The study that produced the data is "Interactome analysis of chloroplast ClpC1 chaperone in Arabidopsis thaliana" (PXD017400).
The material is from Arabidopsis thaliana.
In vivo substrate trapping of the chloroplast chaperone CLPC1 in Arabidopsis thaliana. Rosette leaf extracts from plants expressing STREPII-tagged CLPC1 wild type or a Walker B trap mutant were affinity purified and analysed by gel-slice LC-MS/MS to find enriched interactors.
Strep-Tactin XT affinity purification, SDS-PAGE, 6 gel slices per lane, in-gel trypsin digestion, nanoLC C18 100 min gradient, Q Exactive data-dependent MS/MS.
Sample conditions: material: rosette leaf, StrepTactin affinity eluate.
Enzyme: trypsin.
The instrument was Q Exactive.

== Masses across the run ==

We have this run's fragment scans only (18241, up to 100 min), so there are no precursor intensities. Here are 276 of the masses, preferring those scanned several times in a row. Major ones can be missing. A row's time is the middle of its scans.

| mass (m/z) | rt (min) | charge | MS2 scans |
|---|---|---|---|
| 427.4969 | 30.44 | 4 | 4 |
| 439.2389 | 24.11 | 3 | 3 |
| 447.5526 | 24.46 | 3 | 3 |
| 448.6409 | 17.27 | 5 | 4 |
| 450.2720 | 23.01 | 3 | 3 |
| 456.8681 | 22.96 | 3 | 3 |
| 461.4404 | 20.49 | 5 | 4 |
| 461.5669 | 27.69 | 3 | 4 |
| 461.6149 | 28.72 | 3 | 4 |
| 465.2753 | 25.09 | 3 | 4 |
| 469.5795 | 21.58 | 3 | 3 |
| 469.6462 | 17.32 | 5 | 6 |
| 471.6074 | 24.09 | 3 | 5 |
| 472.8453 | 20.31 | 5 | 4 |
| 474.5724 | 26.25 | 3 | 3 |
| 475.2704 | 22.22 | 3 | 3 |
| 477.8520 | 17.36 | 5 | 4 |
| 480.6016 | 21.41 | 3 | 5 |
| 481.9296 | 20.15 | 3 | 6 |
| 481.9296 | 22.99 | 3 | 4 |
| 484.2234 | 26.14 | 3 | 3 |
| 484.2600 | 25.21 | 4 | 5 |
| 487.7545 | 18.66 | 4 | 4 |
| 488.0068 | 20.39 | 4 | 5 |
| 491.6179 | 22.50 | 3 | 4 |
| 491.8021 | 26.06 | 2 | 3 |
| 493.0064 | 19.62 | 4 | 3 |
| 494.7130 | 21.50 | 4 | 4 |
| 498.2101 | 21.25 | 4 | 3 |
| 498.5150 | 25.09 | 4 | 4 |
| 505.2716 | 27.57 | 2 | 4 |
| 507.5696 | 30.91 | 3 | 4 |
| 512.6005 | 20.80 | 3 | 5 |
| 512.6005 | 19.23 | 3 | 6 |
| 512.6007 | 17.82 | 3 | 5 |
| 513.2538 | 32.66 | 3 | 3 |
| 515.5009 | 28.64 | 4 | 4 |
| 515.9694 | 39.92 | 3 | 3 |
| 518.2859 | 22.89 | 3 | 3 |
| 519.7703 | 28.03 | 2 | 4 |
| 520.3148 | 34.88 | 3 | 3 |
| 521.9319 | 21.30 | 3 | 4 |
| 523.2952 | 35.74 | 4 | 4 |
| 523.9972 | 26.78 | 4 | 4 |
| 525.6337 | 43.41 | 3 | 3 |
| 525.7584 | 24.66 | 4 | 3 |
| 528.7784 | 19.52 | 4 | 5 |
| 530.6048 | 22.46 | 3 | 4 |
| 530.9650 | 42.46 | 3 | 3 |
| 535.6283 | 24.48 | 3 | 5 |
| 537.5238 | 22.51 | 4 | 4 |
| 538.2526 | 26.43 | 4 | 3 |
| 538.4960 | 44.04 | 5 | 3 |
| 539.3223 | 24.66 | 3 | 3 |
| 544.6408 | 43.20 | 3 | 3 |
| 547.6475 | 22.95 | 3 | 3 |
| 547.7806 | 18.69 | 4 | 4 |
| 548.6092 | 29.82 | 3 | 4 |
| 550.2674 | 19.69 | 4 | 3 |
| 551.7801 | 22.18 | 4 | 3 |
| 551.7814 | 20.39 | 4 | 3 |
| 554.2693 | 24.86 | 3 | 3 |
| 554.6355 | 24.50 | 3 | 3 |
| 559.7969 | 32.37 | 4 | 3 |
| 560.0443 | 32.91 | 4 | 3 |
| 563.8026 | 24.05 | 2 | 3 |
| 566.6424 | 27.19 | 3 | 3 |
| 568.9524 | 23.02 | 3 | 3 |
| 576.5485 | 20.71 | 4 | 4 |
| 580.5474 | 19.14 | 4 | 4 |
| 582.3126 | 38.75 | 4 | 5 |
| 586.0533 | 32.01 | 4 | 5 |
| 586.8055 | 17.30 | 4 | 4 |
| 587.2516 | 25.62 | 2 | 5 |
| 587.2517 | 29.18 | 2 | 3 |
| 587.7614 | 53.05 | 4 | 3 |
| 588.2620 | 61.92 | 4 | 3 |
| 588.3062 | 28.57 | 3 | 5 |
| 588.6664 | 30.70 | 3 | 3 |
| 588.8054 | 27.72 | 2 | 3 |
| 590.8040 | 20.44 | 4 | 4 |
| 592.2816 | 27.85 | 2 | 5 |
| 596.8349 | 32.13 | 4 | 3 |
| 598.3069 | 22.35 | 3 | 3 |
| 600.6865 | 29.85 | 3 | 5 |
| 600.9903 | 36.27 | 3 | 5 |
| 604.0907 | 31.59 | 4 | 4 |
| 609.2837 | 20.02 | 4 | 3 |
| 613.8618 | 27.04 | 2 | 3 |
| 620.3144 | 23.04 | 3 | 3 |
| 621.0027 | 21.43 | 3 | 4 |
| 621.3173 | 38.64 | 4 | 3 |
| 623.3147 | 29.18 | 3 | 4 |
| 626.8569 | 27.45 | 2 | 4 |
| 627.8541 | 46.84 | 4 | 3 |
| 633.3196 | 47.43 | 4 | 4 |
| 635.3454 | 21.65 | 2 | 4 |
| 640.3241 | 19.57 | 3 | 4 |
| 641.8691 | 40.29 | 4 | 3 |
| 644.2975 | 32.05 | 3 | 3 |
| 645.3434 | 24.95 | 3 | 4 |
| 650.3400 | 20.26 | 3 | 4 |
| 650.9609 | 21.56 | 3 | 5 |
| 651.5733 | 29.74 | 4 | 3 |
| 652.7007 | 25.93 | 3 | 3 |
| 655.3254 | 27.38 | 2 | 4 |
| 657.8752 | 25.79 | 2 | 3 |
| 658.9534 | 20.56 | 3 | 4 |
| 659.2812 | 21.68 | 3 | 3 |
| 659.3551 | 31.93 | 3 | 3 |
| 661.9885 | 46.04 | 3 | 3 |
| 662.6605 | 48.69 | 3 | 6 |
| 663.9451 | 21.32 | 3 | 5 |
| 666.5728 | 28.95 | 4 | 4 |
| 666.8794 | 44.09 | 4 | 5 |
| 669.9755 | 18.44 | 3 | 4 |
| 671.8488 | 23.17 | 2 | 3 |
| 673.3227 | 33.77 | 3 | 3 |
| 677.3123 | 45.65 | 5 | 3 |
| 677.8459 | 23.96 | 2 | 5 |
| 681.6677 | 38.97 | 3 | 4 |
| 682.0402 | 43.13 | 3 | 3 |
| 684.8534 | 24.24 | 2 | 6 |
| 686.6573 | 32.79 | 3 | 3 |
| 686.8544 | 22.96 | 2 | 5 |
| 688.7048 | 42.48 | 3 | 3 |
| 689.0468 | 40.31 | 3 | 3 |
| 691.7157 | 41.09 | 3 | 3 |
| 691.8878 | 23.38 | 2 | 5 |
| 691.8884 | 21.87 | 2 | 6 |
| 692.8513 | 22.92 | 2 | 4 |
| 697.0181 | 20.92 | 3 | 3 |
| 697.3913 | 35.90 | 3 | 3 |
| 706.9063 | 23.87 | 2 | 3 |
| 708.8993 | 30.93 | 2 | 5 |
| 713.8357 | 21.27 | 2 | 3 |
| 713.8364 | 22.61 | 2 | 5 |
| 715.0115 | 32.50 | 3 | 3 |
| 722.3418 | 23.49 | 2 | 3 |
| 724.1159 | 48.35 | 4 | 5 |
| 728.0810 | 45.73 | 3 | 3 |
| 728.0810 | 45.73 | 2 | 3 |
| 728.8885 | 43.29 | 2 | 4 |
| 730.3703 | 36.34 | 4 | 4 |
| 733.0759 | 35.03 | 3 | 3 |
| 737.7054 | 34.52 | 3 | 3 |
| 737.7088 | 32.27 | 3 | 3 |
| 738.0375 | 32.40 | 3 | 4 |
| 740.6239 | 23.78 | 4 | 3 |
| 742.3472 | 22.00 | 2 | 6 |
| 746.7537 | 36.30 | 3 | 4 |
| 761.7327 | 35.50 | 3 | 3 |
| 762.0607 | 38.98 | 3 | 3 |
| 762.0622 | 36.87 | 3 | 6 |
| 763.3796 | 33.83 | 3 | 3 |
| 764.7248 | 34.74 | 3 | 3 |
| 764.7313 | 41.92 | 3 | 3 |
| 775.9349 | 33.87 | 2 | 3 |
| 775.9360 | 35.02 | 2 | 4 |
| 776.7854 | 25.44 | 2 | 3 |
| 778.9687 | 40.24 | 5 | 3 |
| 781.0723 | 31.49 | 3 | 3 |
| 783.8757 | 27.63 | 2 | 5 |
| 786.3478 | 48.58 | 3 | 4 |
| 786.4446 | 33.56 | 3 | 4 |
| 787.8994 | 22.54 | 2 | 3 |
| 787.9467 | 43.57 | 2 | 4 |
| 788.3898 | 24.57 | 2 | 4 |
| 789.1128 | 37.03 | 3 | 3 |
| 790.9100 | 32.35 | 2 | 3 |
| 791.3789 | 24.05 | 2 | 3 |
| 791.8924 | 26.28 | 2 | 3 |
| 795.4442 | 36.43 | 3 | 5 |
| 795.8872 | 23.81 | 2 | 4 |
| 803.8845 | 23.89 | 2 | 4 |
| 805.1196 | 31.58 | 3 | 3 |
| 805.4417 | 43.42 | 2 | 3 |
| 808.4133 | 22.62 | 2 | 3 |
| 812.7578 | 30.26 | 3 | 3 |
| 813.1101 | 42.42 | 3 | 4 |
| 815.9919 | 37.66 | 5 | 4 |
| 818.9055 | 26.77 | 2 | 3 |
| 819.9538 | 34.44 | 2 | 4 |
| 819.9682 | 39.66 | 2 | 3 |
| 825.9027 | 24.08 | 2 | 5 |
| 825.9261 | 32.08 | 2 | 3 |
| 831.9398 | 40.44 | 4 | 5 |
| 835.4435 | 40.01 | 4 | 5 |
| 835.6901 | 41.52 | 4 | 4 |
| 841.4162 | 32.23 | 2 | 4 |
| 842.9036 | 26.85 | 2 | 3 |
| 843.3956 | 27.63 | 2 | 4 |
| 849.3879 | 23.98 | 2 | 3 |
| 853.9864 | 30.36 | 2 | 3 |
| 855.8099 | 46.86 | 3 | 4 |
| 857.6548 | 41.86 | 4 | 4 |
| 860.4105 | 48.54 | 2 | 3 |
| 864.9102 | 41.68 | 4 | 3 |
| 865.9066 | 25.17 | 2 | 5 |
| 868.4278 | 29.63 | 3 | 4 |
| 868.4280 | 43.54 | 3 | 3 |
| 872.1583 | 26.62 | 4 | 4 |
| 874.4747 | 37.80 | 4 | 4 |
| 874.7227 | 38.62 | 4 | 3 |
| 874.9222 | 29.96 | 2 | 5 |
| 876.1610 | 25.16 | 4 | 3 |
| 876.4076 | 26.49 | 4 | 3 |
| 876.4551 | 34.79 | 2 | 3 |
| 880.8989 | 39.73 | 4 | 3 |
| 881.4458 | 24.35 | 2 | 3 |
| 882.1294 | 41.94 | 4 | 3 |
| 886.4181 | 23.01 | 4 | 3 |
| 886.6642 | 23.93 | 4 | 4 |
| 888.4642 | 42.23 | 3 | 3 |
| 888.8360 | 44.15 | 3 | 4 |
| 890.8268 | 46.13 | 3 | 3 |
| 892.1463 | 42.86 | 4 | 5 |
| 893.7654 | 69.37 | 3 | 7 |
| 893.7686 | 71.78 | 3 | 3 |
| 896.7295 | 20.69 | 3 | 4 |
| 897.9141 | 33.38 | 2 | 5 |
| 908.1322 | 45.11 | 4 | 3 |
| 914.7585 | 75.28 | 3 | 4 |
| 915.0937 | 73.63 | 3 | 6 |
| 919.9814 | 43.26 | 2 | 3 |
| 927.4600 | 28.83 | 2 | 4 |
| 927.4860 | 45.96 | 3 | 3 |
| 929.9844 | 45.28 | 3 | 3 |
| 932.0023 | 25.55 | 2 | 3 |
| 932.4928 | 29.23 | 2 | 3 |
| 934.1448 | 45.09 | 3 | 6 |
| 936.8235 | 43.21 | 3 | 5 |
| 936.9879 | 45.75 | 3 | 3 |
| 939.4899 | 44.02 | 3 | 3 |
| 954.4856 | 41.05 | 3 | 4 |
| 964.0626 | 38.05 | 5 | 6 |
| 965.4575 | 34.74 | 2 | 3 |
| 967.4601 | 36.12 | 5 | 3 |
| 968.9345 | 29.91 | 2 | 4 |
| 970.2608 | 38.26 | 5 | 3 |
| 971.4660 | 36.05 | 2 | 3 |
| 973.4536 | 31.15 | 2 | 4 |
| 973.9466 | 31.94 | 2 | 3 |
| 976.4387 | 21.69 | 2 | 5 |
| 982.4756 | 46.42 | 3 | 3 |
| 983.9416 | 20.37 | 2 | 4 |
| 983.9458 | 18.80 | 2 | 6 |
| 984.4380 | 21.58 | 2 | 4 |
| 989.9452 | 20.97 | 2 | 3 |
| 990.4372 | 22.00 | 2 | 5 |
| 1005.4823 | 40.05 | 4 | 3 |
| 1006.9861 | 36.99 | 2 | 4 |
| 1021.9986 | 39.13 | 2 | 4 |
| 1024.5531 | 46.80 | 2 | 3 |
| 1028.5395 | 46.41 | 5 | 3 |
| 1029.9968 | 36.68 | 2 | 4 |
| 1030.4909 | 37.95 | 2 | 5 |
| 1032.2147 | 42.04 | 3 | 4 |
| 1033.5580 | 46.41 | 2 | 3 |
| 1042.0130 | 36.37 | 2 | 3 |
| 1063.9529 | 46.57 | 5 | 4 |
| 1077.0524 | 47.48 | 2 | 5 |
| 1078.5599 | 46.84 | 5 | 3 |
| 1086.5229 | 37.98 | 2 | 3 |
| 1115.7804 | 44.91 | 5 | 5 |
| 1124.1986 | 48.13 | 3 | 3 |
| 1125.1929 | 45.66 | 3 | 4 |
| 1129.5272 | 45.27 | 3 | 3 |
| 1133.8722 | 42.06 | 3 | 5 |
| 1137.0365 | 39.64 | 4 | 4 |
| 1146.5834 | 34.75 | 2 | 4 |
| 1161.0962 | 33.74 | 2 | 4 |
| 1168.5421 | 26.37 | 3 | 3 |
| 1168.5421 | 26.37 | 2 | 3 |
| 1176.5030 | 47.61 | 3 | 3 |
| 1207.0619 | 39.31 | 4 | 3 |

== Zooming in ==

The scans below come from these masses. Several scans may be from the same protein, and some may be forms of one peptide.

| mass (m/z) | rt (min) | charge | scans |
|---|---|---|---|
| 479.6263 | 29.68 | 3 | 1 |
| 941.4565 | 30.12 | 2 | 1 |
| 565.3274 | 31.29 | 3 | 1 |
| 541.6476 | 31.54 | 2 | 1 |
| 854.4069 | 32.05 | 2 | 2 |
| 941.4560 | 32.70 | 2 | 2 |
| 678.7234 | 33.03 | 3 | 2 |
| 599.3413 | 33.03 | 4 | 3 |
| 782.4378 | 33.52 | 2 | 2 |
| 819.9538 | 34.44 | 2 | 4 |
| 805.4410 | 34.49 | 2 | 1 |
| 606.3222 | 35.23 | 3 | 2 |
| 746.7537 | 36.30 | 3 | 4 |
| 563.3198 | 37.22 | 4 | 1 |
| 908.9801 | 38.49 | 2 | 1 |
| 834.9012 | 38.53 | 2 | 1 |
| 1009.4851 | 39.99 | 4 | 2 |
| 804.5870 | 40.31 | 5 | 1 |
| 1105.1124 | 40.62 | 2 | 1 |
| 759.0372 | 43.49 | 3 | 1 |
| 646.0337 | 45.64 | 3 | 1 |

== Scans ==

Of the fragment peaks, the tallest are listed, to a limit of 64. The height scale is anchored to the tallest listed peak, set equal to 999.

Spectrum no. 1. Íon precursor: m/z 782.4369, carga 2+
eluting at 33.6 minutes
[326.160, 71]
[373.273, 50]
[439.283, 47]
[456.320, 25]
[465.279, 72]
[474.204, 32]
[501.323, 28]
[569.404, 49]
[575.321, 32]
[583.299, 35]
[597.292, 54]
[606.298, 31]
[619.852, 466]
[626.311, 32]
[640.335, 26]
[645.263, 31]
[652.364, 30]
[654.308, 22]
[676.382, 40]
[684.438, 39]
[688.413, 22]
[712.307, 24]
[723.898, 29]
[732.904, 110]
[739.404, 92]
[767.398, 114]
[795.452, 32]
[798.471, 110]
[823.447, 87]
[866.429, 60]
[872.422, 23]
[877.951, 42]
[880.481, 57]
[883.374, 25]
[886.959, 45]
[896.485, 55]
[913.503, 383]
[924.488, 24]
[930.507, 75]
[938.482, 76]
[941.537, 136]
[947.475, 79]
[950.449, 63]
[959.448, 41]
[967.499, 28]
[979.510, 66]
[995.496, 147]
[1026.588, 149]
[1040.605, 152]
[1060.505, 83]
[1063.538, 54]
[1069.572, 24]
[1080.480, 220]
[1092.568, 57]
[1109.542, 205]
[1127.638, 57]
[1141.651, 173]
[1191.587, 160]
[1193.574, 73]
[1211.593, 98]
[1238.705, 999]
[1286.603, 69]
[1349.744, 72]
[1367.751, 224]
ID: VPEPTVD[Dehydrated]ETIQILK
Assignment confidence: possible
Alternative assignments: VPEPTVDE[Dehydrated]TIQILK - unlikely; VPEPTVDET[Dehydrated]IQILK - unlikely
Ion assignments (first sequence):
619.852  y11(2+)
723.898  y13-H2O(2+)
732.904  y13(2+)
941.537  y8
950.449  b9
1040.605  y9
1063.538  b10
1141.651  y10
1191.587  b11
1238.705  y11
1349.744  y12-H2O
1367.751  y12

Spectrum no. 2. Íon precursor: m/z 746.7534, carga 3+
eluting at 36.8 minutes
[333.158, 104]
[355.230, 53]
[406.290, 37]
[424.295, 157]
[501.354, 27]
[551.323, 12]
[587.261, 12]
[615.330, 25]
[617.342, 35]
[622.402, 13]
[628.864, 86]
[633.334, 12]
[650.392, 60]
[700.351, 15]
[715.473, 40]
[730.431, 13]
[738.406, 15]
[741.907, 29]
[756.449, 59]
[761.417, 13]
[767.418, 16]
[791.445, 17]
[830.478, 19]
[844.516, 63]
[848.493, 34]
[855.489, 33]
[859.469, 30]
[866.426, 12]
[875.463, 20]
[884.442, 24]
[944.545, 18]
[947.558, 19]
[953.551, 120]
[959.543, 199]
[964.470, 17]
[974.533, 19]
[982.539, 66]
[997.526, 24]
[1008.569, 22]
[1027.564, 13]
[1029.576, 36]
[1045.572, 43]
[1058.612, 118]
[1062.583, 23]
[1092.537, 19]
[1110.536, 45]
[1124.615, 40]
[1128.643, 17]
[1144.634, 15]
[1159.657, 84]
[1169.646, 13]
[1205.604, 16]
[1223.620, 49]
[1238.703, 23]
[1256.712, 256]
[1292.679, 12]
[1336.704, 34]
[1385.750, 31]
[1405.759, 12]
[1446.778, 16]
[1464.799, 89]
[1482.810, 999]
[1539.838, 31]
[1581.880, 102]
ID: [Carbamidomethyl]-FQPVKVPEPTVDETIQILK
Assignment confidence: likely
Alternative assignments: none
Ion assignments:
333.158  b2
424.295  int. PVKV
628.864  y11(2+)
650.392  int. PVKVPE
715.473  y6
741.907  y13(2+)
756.449  b6
791.445  y14(2+)
844.516  y7
855.489  y15(2+)
944.545  y17-H2O(2+)
953.551  y17(2+)
959.543  y8
982.539  b8
1008.569  y18-H2O(2+)
1058.612  y9
1159.657  y10
1238.703  y11-H2O
1256.712  y11
1385.750  y12
1464.799  y13-H2O
1482.810  y13
1581.880  y14

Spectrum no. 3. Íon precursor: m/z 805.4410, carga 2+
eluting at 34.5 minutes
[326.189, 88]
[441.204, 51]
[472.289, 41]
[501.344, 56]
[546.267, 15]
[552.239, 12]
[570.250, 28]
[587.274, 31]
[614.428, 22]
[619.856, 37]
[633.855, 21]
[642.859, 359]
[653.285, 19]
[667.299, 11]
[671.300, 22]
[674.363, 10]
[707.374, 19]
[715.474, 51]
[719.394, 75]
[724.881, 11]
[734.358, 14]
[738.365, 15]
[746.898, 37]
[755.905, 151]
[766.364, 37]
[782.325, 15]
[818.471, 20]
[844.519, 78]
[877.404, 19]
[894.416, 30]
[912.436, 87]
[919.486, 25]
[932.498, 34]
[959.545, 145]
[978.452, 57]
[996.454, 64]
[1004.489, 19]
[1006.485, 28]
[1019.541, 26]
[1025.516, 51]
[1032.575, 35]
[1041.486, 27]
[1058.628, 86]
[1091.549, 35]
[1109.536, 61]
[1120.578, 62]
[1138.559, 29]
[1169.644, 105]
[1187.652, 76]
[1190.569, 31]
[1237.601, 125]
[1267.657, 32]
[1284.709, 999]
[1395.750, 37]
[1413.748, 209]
ID: VPEPT[Formyl]VDETIQILK
Assignment confidence: probable
Alternative assignments: none
Ion assignments:
501.344  y4
614.428  y5
633.855  y11-H2O(2+)
642.859  y11(2+)
667.299  int. PEPT[Formyl]VD
707.374  y12(2+)
715.474  y6
738.365  a7
746.898  y13-H2O(2+)
755.905  y13(2+)
766.364  b7
844.519  y7
877.404  b8-H2O
959.545  y8
978.452  b9-H2O
996.454  b9
1058.628  y9
1109.536  b10
1169.644  y10-H2O
1187.652  y10
1237.601  b11
1284.709  y11
1395.750  y12-H2O
1413.748  y12

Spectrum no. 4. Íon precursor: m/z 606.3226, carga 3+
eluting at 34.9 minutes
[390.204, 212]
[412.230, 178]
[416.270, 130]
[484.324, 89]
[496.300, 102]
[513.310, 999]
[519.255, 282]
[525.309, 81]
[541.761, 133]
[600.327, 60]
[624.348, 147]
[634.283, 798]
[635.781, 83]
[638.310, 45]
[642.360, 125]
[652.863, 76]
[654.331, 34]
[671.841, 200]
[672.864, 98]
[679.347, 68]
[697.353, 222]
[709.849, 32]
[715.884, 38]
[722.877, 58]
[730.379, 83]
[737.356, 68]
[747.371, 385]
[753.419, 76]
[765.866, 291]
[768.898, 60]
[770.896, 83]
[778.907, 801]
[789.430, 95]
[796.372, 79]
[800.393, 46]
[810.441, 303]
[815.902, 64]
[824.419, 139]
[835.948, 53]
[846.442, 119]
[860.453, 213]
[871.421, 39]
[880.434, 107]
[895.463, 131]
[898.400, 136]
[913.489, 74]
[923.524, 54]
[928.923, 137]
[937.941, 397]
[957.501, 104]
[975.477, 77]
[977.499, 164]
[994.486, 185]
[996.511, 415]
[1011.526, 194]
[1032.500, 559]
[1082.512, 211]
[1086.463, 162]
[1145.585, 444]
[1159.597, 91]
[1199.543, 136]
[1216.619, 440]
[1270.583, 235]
ID: FLPDKAID[Carbamidomethyl]LIDEAGSR
Assignment confidence: likely
Alternative assignments: FLPDK[Carbamidomethyl]AIDLIDEAGSR - unlikely
Ion assignments (first sequence):
390.204  y4
519.255  y5
525.309  int. PDKAI
600.327  prec-H2O(3+)
634.283  y6
672.864  y12(2+)
697.353  int. PDKAID[Carbamidomethyl]
730.379  y13(2+)
747.371  y7
778.907  y14(2+)
860.453  y8
957.501  b8
1032.500  y9
1145.585  y10
1216.619  y11

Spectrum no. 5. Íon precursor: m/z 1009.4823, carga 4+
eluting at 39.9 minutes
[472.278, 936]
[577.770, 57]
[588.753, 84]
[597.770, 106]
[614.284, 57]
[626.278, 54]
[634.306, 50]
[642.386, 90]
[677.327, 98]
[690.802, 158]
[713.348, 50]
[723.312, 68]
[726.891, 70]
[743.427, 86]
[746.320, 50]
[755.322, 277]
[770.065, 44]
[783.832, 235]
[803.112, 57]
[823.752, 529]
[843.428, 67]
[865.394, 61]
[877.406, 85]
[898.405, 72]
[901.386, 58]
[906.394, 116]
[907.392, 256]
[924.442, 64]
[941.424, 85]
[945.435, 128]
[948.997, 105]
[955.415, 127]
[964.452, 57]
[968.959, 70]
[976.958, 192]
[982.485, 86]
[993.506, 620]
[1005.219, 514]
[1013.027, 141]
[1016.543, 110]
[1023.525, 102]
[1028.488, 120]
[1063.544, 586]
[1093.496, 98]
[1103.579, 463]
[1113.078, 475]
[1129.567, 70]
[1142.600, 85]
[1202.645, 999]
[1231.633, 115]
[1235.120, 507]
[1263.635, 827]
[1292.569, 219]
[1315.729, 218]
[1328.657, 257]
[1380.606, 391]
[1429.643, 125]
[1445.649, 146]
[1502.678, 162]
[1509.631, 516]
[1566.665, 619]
ID: GKEM[Oxidation]SKAESETGEEGPM[Oxidation]VTESDIQHIVSSWTGIPVEK
Assignment confidence: confident
Alternative assignments: none
Ion assignments:
472.278  y4
597.770  b11(2+)
626.278  b12(2+)
642.386  y6
677.327  b6
690.802  b13(2+)
726.891  y13(2+)
743.427  y7
746.320  b14-H2O(2+)
755.322  b14(2+)
783.832  b15(2+)
823.752  y22(3+)
877.406  b8
907.392  b25(3+)
955.415  b18(2+)
964.452  b9
1005.219  prec-NH3(4+)
1013.027  y18(2+)
1016.543  y9
1063.544  y19(2+)
1093.496  b10
1103.579  y10
1113.078  y20(2+)
1202.645  y11
1231.633  y23-CH4SO(2+)
1235.120  y22(2+)
1263.635  y23(2+)
1315.729  y12
1380.606  b13
1445.649  b14-CH4SO
1509.631  b14
1566.665  b15

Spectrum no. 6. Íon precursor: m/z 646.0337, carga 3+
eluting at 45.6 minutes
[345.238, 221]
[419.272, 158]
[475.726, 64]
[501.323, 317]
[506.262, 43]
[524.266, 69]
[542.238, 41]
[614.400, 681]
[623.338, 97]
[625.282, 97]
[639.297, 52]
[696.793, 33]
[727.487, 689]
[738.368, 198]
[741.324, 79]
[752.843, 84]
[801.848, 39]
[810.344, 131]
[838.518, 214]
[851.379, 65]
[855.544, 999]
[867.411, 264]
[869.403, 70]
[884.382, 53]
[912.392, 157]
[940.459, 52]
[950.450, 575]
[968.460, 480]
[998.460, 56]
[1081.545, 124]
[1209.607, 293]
ID: VPEPTVDETIQILK[Formyl]GLR
Assignment confidence: probable
Alternative assignments: none
Ion assignments:
506.262  b5-H2O
614.400  y5
623.338  b6
639.297  int. PEPTVD
727.487  y6
738.368  b7
838.518  y7-NH3
855.544  y7
867.411  b8
940.459  a9
950.450  b9-H2O
968.460  b9
1081.545  b10
1209.607  b11

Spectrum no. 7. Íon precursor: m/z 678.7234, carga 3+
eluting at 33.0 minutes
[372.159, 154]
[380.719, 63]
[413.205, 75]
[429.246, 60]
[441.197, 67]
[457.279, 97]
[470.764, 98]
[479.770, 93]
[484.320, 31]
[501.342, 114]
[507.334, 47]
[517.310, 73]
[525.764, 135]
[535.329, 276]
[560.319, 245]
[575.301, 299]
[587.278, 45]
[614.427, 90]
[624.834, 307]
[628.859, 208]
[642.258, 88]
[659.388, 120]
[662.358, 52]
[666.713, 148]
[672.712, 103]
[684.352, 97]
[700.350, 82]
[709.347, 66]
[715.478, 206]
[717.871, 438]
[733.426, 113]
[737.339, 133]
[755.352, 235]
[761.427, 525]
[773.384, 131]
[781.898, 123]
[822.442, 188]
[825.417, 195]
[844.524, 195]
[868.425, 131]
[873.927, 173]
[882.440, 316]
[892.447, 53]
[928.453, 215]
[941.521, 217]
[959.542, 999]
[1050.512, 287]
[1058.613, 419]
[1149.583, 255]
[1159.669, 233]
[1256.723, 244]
Against scan 3, this peptide measures about 424.28 Da heavier. Recurring here: that scan's y4, y5, y6, y7, y8 and y9.
ID: QPVKVPEPTVDETIQILK
Assignment confidence: probable
Alternative assignments: none
Ion assignments:
380.719  b7-H2O(2+)
413.205  int. PTVD
429.246  b8-H2O(2+)
479.770  b9-H2O(2+)
484.320  y4-NH3
501.342  y4
535.329  b5-NH3
614.427  y5
628.859  y11(2+)
672.712  prec-H2O(3+)
715.478  y6
761.427  b7-NH3
822.442  b15-H2O(2+)
844.524  y7
941.521  y8-H2O
959.542  y8
1058.613  y9
1159.669  y10
1256.723  y11

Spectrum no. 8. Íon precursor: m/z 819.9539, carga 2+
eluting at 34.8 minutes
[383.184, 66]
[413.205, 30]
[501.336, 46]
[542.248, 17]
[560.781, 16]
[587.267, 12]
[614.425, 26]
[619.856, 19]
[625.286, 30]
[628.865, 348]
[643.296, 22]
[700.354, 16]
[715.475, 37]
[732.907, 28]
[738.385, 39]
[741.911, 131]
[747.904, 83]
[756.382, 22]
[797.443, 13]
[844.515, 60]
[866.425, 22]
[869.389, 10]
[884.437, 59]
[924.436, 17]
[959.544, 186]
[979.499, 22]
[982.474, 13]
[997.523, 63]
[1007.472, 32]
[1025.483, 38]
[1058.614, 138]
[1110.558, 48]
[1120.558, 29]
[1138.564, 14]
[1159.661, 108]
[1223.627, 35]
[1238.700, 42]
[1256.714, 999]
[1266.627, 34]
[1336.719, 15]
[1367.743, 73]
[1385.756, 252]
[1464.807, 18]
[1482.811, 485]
Compared with scan 3, this peptide measures about 29.03 Da heavier. Shared peaks include scan 3's y5, y6, y7, y8 and y9. Shifted by that mass: scan 3's b9 to 1025.483, b10 to 1138.564, b11 to 1266.627.
ID: [Carbamidomethyl]-VPEPTVDETIQILK
Assignment confidence: probable
Alternative assignments: none
Ion assignments:
413.205  int. PTVD
542.248  int. PTVDE
614.425  y5
619.856  y11-H2O(2+)
628.865  y11(2+)
643.296  int. PTVDET
715.475  y6
732.907  y13-H2O(2+)
741.911  y13(2+)
844.515  y7
924.436  b8
959.544  y8
1007.472  b9-H2O
1025.483  b9
1058.614  y9
1120.558  b10-H2O
1138.564  b10
1159.661  y10
1238.700  y11-H2O
1256.714  y11
1266.627  b11
1367.743  y12-H2O
1385.756  y12
1464.807  y13-H2O
1482.811  y13

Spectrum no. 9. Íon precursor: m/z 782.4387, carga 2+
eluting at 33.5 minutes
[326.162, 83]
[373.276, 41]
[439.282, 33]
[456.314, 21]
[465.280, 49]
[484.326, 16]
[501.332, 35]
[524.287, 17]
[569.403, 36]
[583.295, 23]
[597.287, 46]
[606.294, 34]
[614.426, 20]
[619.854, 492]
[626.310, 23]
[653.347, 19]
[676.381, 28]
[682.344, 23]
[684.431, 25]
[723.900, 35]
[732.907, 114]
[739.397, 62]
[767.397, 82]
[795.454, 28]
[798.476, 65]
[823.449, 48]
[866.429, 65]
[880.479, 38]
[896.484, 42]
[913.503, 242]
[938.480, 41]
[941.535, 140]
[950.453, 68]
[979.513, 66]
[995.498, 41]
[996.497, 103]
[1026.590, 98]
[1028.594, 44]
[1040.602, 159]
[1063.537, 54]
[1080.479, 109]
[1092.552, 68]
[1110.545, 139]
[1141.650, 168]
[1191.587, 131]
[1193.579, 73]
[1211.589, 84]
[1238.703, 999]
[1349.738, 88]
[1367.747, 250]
ID: VPEPTVD[Dehydrated]ETIQILK
Assignment confidence: possible
Alternative assignments: VPEPTVDE[Dehydrated]TIQILK - unlikely; VPEPTVDET[Dehydrated]IQILK - unlikely
Ion assignments (first sequence):
373.276  y3
614.426  y5
619.854  y11(2+)
723.900  y13-H2O(2+)
732.907  y13(2+)
941.535  y8
950.453  b9
1040.602  y9
1063.537  b10
1141.650  y10
1191.587  b11
1238.703  y11
1349.738  y12-H2O
1367.747  y12

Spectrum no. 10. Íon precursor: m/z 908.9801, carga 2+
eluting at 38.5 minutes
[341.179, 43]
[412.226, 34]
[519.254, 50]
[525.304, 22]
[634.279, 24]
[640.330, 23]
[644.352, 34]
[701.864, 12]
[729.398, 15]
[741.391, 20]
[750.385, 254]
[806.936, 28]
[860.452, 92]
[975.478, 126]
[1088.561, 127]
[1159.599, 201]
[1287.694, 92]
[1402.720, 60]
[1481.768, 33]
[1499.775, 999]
ID: [Carbamidomethyl]-FLPDKAIDLIDEAGSR
Assignment confidence: probable
Alternative assignments: none
Ion assignments:
519.254  y5
525.304  int. PDKAI
634.279  y6
640.330  int. PDKAID
644.352  y12(2+)
701.864  y13(2+)
729.398  b6
750.385  y14(2+)
806.936  y15(2+)
860.452  y8
975.478  y9
1088.561  y10
1159.599  y11
1287.694  y12
1402.720  y13
1481.768  b13-NH3
1499.775  y14

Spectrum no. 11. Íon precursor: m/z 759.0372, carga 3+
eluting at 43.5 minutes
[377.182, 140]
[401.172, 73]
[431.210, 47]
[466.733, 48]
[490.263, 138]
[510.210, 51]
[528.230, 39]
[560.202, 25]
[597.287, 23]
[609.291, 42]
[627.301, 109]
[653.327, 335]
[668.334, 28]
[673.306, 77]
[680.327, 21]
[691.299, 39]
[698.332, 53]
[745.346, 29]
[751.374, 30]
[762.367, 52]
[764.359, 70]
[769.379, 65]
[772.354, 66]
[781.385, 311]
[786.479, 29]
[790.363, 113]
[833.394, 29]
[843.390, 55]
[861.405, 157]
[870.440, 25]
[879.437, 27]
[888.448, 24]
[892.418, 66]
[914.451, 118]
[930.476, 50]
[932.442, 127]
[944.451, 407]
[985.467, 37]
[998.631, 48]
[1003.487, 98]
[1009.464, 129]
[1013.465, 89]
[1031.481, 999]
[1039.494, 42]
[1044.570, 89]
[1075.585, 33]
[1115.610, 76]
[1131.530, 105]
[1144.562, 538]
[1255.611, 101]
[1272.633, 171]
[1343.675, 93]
ID: YTD[Dehydrated]ESLVAAAQLSYQYISDR
Assignment confidence: possible
Alternative assignments: YTDE[Dehydrated]SLVAAAQLSYQYISDR - unlikely; YT[Dehydrated]DESLVAAAQLSYQYISDR - unlikely; YTDES[Dehydrated]LVAAAQLSYQYISDR - unlikely
Ion assignments (first sequence):
377.182  y3
490.263  y4
560.202  b5-H2O
653.327  y5
691.299  b6
762.367  a7
764.359  y6-NH3
772.354  b7-H2O
781.385  y6
790.363  b7
843.390  b8-H2O
861.405  b8
932.442  b9
944.451  y7
985.467  b10-H2O
1003.487  b10
1013.465  y8-H2O
1031.481  y8
1131.530  b11
1144.562  y9
1255.611  y10-NH3
1272.633  y10
1343.675  y11

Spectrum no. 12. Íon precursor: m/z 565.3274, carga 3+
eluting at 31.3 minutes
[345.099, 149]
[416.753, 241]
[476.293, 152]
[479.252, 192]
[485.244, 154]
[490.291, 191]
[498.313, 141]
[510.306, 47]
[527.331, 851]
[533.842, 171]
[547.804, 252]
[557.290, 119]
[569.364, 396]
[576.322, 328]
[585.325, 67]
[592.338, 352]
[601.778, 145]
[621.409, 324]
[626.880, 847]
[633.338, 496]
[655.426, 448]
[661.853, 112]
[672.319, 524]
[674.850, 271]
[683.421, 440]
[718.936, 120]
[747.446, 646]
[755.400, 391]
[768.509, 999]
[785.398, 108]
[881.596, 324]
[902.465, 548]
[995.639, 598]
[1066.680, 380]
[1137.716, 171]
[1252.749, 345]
ID: AEGAIDAANILKPALAR
Assignment confidence: confident
Alternative assignments: none
Ion assignments:
510.306  y5-NH3
527.331  y5
533.842  y10(2+)
569.364  y11(2+)
626.880  y12(2+)
655.426  y6
683.421  y13(2+)
718.936  y14(2+)
747.446  y15(2+)
768.509  y7
881.596  y8
995.639  y9
1066.680  y10
1137.716  y11
1252.749  y12

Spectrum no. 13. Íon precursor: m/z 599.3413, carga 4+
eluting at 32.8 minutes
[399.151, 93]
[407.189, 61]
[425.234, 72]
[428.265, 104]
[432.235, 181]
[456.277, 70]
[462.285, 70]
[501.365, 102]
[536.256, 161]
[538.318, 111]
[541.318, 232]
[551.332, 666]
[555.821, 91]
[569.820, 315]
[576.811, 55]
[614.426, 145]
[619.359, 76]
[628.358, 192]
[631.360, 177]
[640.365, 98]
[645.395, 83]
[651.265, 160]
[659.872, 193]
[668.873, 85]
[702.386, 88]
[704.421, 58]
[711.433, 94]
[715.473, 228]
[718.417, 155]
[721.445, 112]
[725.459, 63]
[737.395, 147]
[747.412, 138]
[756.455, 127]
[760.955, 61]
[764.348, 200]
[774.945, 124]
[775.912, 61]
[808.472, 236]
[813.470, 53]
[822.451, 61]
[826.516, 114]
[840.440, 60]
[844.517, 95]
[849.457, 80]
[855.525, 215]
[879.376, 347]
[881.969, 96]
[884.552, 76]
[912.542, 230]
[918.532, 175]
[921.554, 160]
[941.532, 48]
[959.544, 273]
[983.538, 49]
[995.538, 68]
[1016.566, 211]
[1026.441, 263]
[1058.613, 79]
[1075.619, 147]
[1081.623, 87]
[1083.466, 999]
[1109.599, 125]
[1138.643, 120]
Against scan 7, this peptide measures about 360.19 Da heavier. Recurring here: that scan's y5, y6, y7, y8 and y9.
ID: RFQPVKVPE[Carbamidomethyl]PTVDETIQILK
Assignment confidence: likely
Alternative assignments: RFQPVK[Carbamidomethyl]VPEPTVDETIQILK - unlikely
Ion assignments (first sequence):
428.265  b7(2+)
432.235  b3
569.820  b9(2+)
614.426  y5
628.358  b5
659.872  b11-H2O(2+)
668.873  b11(2+)
715.473  y6
718.417  b12(2+)
756.455  b6
826.516  y7-H2O
840.440  b14(2+)
844.517  y7
855.525  b7
881.969  b15-H2O(2+)
941.532  y8-H2O
959.544  y8
1058.613  y9
1138.643  b9

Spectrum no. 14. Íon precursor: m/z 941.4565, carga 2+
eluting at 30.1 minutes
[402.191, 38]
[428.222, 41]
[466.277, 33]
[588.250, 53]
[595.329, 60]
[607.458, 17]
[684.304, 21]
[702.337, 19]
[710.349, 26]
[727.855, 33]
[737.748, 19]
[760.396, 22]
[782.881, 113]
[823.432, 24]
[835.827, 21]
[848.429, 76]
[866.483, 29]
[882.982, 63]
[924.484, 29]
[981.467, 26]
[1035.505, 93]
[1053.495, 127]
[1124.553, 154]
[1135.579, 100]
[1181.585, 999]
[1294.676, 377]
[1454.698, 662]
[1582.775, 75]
ID: GELQC[Carbamidomethyl]IGAT[Formyl]TLDEYRK
Assignment confidence: possible
Alternative assignments: GELQC[Carbamidomethyl]IGAT[Formyl]TIDEYRK - possible
Ion assignments (first sequence):
428.222  b4
466.277  y3
588.250  b5
595.329  y4
684.304  b6-NH3
710.349  y5
727.855  y12(2+)
782.881  y13-H2O(2+)
823.432  y6
848.429  y14(2+)
924.484  y7
1035.505  y8-H2O
1124.553  y9
1181.585  y10
1294.676  y11
1454.698  y12
1582.775  y13

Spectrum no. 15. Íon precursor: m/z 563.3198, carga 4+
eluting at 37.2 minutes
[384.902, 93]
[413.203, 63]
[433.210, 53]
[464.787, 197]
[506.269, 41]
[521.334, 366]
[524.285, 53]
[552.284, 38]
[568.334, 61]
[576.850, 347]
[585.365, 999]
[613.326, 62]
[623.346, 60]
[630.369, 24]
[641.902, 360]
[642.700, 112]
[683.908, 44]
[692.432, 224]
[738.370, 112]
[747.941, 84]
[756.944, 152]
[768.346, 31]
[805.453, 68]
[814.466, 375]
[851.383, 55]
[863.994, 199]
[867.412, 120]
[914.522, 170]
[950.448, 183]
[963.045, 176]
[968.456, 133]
Relative to scan 6, this peptide measures about 314.17 Da heavier. The peaks in common include scan 6's b6, b7, b8 and b9.
ID: VPEPTVDETIQILK[Carbamidomethyl]GLRER
Assignment confidence: possible
Alternative assignments: VPEPTVDETIQILKGLRE[Carbamidomethyl]R - unlikely
Ion assignments (first sequence):
413.203  int. PTVD
464.787  y7(2+)
506.269  b5-H2O
521.334  y8(2+)
576.850  y9-NH3(2+)
585.365  y9(2+)
623.346  b6
630.369  y5
641.902  y10(2+)
683.908  y11-NH3(2+)
692.432  y11(2+)
738.370  b7
747.941  y12-H2O(2+)
756.944  y12(2+)
805.453  y13-H2O(2+)
814.466  y13(2+)
863.994  y14(2+)
867.412  b8
914.522  y15(2+)
950.448  b9-H2O
963.045  y16(2+)
968.456  b9

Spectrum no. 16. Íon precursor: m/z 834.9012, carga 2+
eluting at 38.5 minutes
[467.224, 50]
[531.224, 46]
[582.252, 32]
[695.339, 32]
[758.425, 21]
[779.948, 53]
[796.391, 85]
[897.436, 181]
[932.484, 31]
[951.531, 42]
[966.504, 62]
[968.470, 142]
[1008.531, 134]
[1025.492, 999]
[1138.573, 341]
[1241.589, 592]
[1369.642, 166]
ID: GELQCIGATTLDEYR
Assignment confidence: possible
Alternative assignments: GELQCIGATTIDEYR - possible
Ion assignments (first sequence):
467.224  y3
531.224  b5
582.252  y4
695.339  y5
796.391  y6
897.436  y7
968.470  y8
1025.492  y9
1138.573  y10
1241.589  y11
1369.642  y12

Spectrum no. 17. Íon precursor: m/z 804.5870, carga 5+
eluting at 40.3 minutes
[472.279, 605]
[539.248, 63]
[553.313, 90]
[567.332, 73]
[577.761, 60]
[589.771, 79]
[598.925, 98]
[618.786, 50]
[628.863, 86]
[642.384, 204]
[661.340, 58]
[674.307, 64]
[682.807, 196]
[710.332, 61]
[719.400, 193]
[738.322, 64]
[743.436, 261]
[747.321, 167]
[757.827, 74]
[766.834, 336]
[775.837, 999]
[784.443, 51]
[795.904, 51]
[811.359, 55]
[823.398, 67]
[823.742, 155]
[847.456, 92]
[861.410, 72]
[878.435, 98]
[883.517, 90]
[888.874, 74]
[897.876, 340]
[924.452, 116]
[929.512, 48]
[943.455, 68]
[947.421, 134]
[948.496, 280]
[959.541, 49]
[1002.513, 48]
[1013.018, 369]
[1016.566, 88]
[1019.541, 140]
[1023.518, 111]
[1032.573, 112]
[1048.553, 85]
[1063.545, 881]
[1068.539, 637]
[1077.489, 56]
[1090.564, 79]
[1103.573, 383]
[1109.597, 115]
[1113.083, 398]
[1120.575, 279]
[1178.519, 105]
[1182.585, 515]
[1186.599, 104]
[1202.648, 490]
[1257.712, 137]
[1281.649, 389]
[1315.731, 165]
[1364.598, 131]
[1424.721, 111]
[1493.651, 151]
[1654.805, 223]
Against scan 5, this peptide measures about 16.00 Da lighter. Shared peaks include that scan's y7, y10, y11, y12, y18(2+), y19(2+), y20(2+) and y22(3+). Moved by the same mass, divided by the ion's charge: scan 5's b6 to 661.340, b8 to 861.410, b10 to 1077.489, b11(2+) to 589.771, b13 to 1364.598.
ID: GKEMSKAESETGEEGPM[Oxidation]VTESDIQHIVSSWTGIPVEK
Assignment confidence: confident
Alternative assignments: none
Ion assignments:
472.279  y4
539.248  b10(2+)
589.771  b11(2+)
598.925  b17(3+)
642.384  y6
661.340  b6
682.807  b13(2+)
738.322  b14-H2O(2+)
743.436  y7
747.321  b14(2+)
766.834  b15-H2O(2+)
775.837  b15(2+)
823.742  y22(3+)
847.456  y15(2+)
861.410  b8
888.874  b17-H2O(2+)
897.876  b17(2+)
929.512  y8
947.421  b18(2+)
948.496  y17(2+)
1013.018  y18(2+)
1063.545  y19(2+)
1077.489  b10
1103.573  y10
1113.083  y20(2+)
1178.519  b11
1186.599  y21(2+)
1202.648  y11
1315.731  y12
1364.598  b13
1493.651  b14

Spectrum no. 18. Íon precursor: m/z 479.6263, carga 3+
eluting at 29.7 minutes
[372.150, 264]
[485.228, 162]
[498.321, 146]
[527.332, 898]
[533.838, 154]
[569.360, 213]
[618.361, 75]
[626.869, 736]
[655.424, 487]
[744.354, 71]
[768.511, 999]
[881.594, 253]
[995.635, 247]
Relative to scan 12, the neutral mass is about 257.10 Da lighter. Recurring here: scan 12's y5, y6, y7, y8, y9, y10(2+), y11(2+) and y12(2+).
ID: AIDAANILKPALAR
Assignment confidence: confident
Alternative assignments: none
Ion assignments:
372.150  int. DAAN
498.321  y9(2+)
527.332  y5
533.838  y10(2+)
569.360  y11(2+)
618.361  y12-NH3(2+)
626.869  y12(2+)
655.424  y6
768.511  y7
881.594  y8
995.635  y9

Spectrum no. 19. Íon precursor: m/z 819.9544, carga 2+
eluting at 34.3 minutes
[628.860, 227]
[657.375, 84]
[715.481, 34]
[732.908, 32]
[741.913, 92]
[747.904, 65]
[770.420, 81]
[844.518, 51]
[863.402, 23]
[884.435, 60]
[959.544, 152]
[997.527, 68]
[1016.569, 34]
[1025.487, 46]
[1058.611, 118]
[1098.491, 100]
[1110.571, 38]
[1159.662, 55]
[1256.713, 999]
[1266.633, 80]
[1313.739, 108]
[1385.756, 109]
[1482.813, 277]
ID: none found

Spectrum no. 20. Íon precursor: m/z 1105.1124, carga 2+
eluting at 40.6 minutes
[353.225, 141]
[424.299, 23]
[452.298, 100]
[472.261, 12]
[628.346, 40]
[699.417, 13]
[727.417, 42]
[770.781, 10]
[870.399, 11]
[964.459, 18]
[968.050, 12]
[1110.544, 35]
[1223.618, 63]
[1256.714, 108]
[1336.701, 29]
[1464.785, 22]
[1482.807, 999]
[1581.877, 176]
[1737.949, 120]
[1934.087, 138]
ID: FQPVK[Formyl]VPEPTVDETIQILK
Assignment confidence: possible
Alternative assignments: none
Ion assignments:
472.261  b4
628.346  b5
699.417  a6
727.417  b6
1256.714  y11
1464.785  y13-H2O
1482.807  y13
1581.877  y14
1934.087  y17

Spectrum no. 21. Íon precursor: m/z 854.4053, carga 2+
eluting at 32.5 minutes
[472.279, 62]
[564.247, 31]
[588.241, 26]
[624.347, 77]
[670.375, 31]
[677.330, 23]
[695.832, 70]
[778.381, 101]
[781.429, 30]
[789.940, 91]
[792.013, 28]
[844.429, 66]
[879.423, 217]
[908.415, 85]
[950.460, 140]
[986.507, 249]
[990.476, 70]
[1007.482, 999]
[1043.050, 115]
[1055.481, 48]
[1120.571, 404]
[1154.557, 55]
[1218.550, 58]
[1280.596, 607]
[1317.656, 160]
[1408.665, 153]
ID: GELQC[Carbamidomethyl]IGATTLD[Dehydrated]EYR
Assignment confidence: unlikely
Alternative assignments: GELQC[Carbamidomethyl]IGATTID[Dehydrated]EYR - unlikely; GELQC[Carbamidomethyl]IGATTLDE[Dehydrated]YR - unlikely
Ion assignments (first sequence):
564.247  y4
588.241  b5
677.330  y5
695.832  y12-H2O(2+)
778.381  y6
879.423  y7
950.460  y8
1007.482  y9
1120.571  y10
1280.596  y11
1408.665  y12

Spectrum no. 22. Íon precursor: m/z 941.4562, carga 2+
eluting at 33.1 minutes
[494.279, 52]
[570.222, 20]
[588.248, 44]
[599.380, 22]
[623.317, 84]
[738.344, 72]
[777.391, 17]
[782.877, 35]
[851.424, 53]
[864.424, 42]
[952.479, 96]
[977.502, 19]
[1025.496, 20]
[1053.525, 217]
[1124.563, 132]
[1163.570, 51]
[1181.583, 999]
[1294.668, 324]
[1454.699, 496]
ID: unidentified

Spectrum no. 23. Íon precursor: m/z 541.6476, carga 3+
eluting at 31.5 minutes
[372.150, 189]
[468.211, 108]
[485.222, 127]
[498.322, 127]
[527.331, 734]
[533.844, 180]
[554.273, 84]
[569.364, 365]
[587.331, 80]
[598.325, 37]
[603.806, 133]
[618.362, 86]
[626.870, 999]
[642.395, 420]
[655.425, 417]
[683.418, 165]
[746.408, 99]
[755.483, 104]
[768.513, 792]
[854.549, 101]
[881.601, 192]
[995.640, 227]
Compared with scan 12, this peptide measures about 71.04 Da lighter. The peaks in common include that scan's y6, y7, y8, y9, y10(2+), y11(2+), y12(2+) and y13(2+).
ID: EGAIDAANILKPALAR
Assignment confidence: confident
Alternative assignments: none
Ion assignments:
468.211  b5-H2O
498.322  y9(2+)
527.331  y5
533.844  y10(2+)
569.364  y11(2+)
618.362  y12-NH3(2+)
626.870  y12(2+)
655.425  y6
683.418  y13(2+)
768.513  y7
881.601  y8
995.640  y9

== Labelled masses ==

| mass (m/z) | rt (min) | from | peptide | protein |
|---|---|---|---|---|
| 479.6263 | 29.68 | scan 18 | AIDAANILKPALAR | CLPC1 (or a close relative) |
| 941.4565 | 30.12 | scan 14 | GELQC[Carbamidomethyl]IGAT[Formyl]TLDEYRK (I or L uncertain) | CLPC1 (or a close relative) |
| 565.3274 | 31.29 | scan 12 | AEGAIDAANILKPALAR | CLPC1 (or a close relative) |
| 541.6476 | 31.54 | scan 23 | EGAIDAANILKPALAR | CLPC1 (or a close relative) |
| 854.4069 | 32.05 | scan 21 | GELQC[Carbamidomethyl]IGATTLD[Dehydrated]EYR (site uncertain) | CLPC1 (or a close relative) |
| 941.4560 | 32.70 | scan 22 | unassigned | - |
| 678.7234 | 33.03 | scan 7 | QPVKVPEPTVDETIQILK | CLPC1 |
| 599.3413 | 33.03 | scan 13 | RFQPVKVPE[Carbamidomethyl]PTVDETIQILK (uncertain) | CLPC1, if the peptide is right |
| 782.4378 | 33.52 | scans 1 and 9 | VPEPTVD[Dehydrated]ETIQILK (site uncertain) | CLPC1 |
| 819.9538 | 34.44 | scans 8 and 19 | [Carbamidomethyl]-VPEPTVDETIQILK | CLPC1 |
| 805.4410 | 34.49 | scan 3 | VPEPT[Formyl]VDETIQILK | CLPC1 |
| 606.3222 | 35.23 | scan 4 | FLPDKAID[Carbamidomethyl]LIDEAGSR (uncertain) | CLPC1 (or a close relative), if the peptide is right |
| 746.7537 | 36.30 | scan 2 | [Carbamidomethyl]-FQPVKVPEPTVDETIQILK (uncertain) | CLPC1, if the peptide is right |
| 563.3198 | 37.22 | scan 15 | VPEPTVDETIQILK[Carbamidomethyl]GLRER (uncertain) | CLPC1, if the peptide is right |
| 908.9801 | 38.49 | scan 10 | [Carbamidomethyl]-FLPDKAIDLIDEAGSR | CLPC1 (or a close relative) |
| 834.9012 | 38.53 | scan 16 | GELQCIGATTLDEYR (I or L uncertain) | CLPC1 (or a close relative) |
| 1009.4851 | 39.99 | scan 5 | GKEM[Oxidation]SKAESETGEEGPM[Oxidation]VTESDIQHIVSSWTGIPVEK | CLPC1 |
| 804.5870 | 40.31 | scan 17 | GKEMSKAESETGEEGPM[Oxidation]VTESDIQHIVSSWTGIPVEK | CLPC1 |
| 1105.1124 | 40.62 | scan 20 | FQPVK[Formyl]VPEPTVDETIQILK (only a guess) | CLPC1, if the peptide is right |
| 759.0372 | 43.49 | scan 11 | YTD[Dehydrated]ESLVAAAQLSYQYISDR (site uncertain) | CLPC1 |
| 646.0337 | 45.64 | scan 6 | VPEPTVDETIQILK[Formyl]GLR | CLPC1 |

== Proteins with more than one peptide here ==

- Scans 1, 3, 5, 6, 7, 8, 9, 10, 11, 12, 14, 16, 17, 18, 21 and 23: 11 peptides of Chaperone protein ClpC1, chloroplastic (CLPC1, Q9FI56). These scans cover residues 384-416, 429-449, 460-495 and 554-590 of its 929 residues. 6 of the peptides could also come from a close relative. Scans 2, 4, 13, 15 and 20 may belong here too.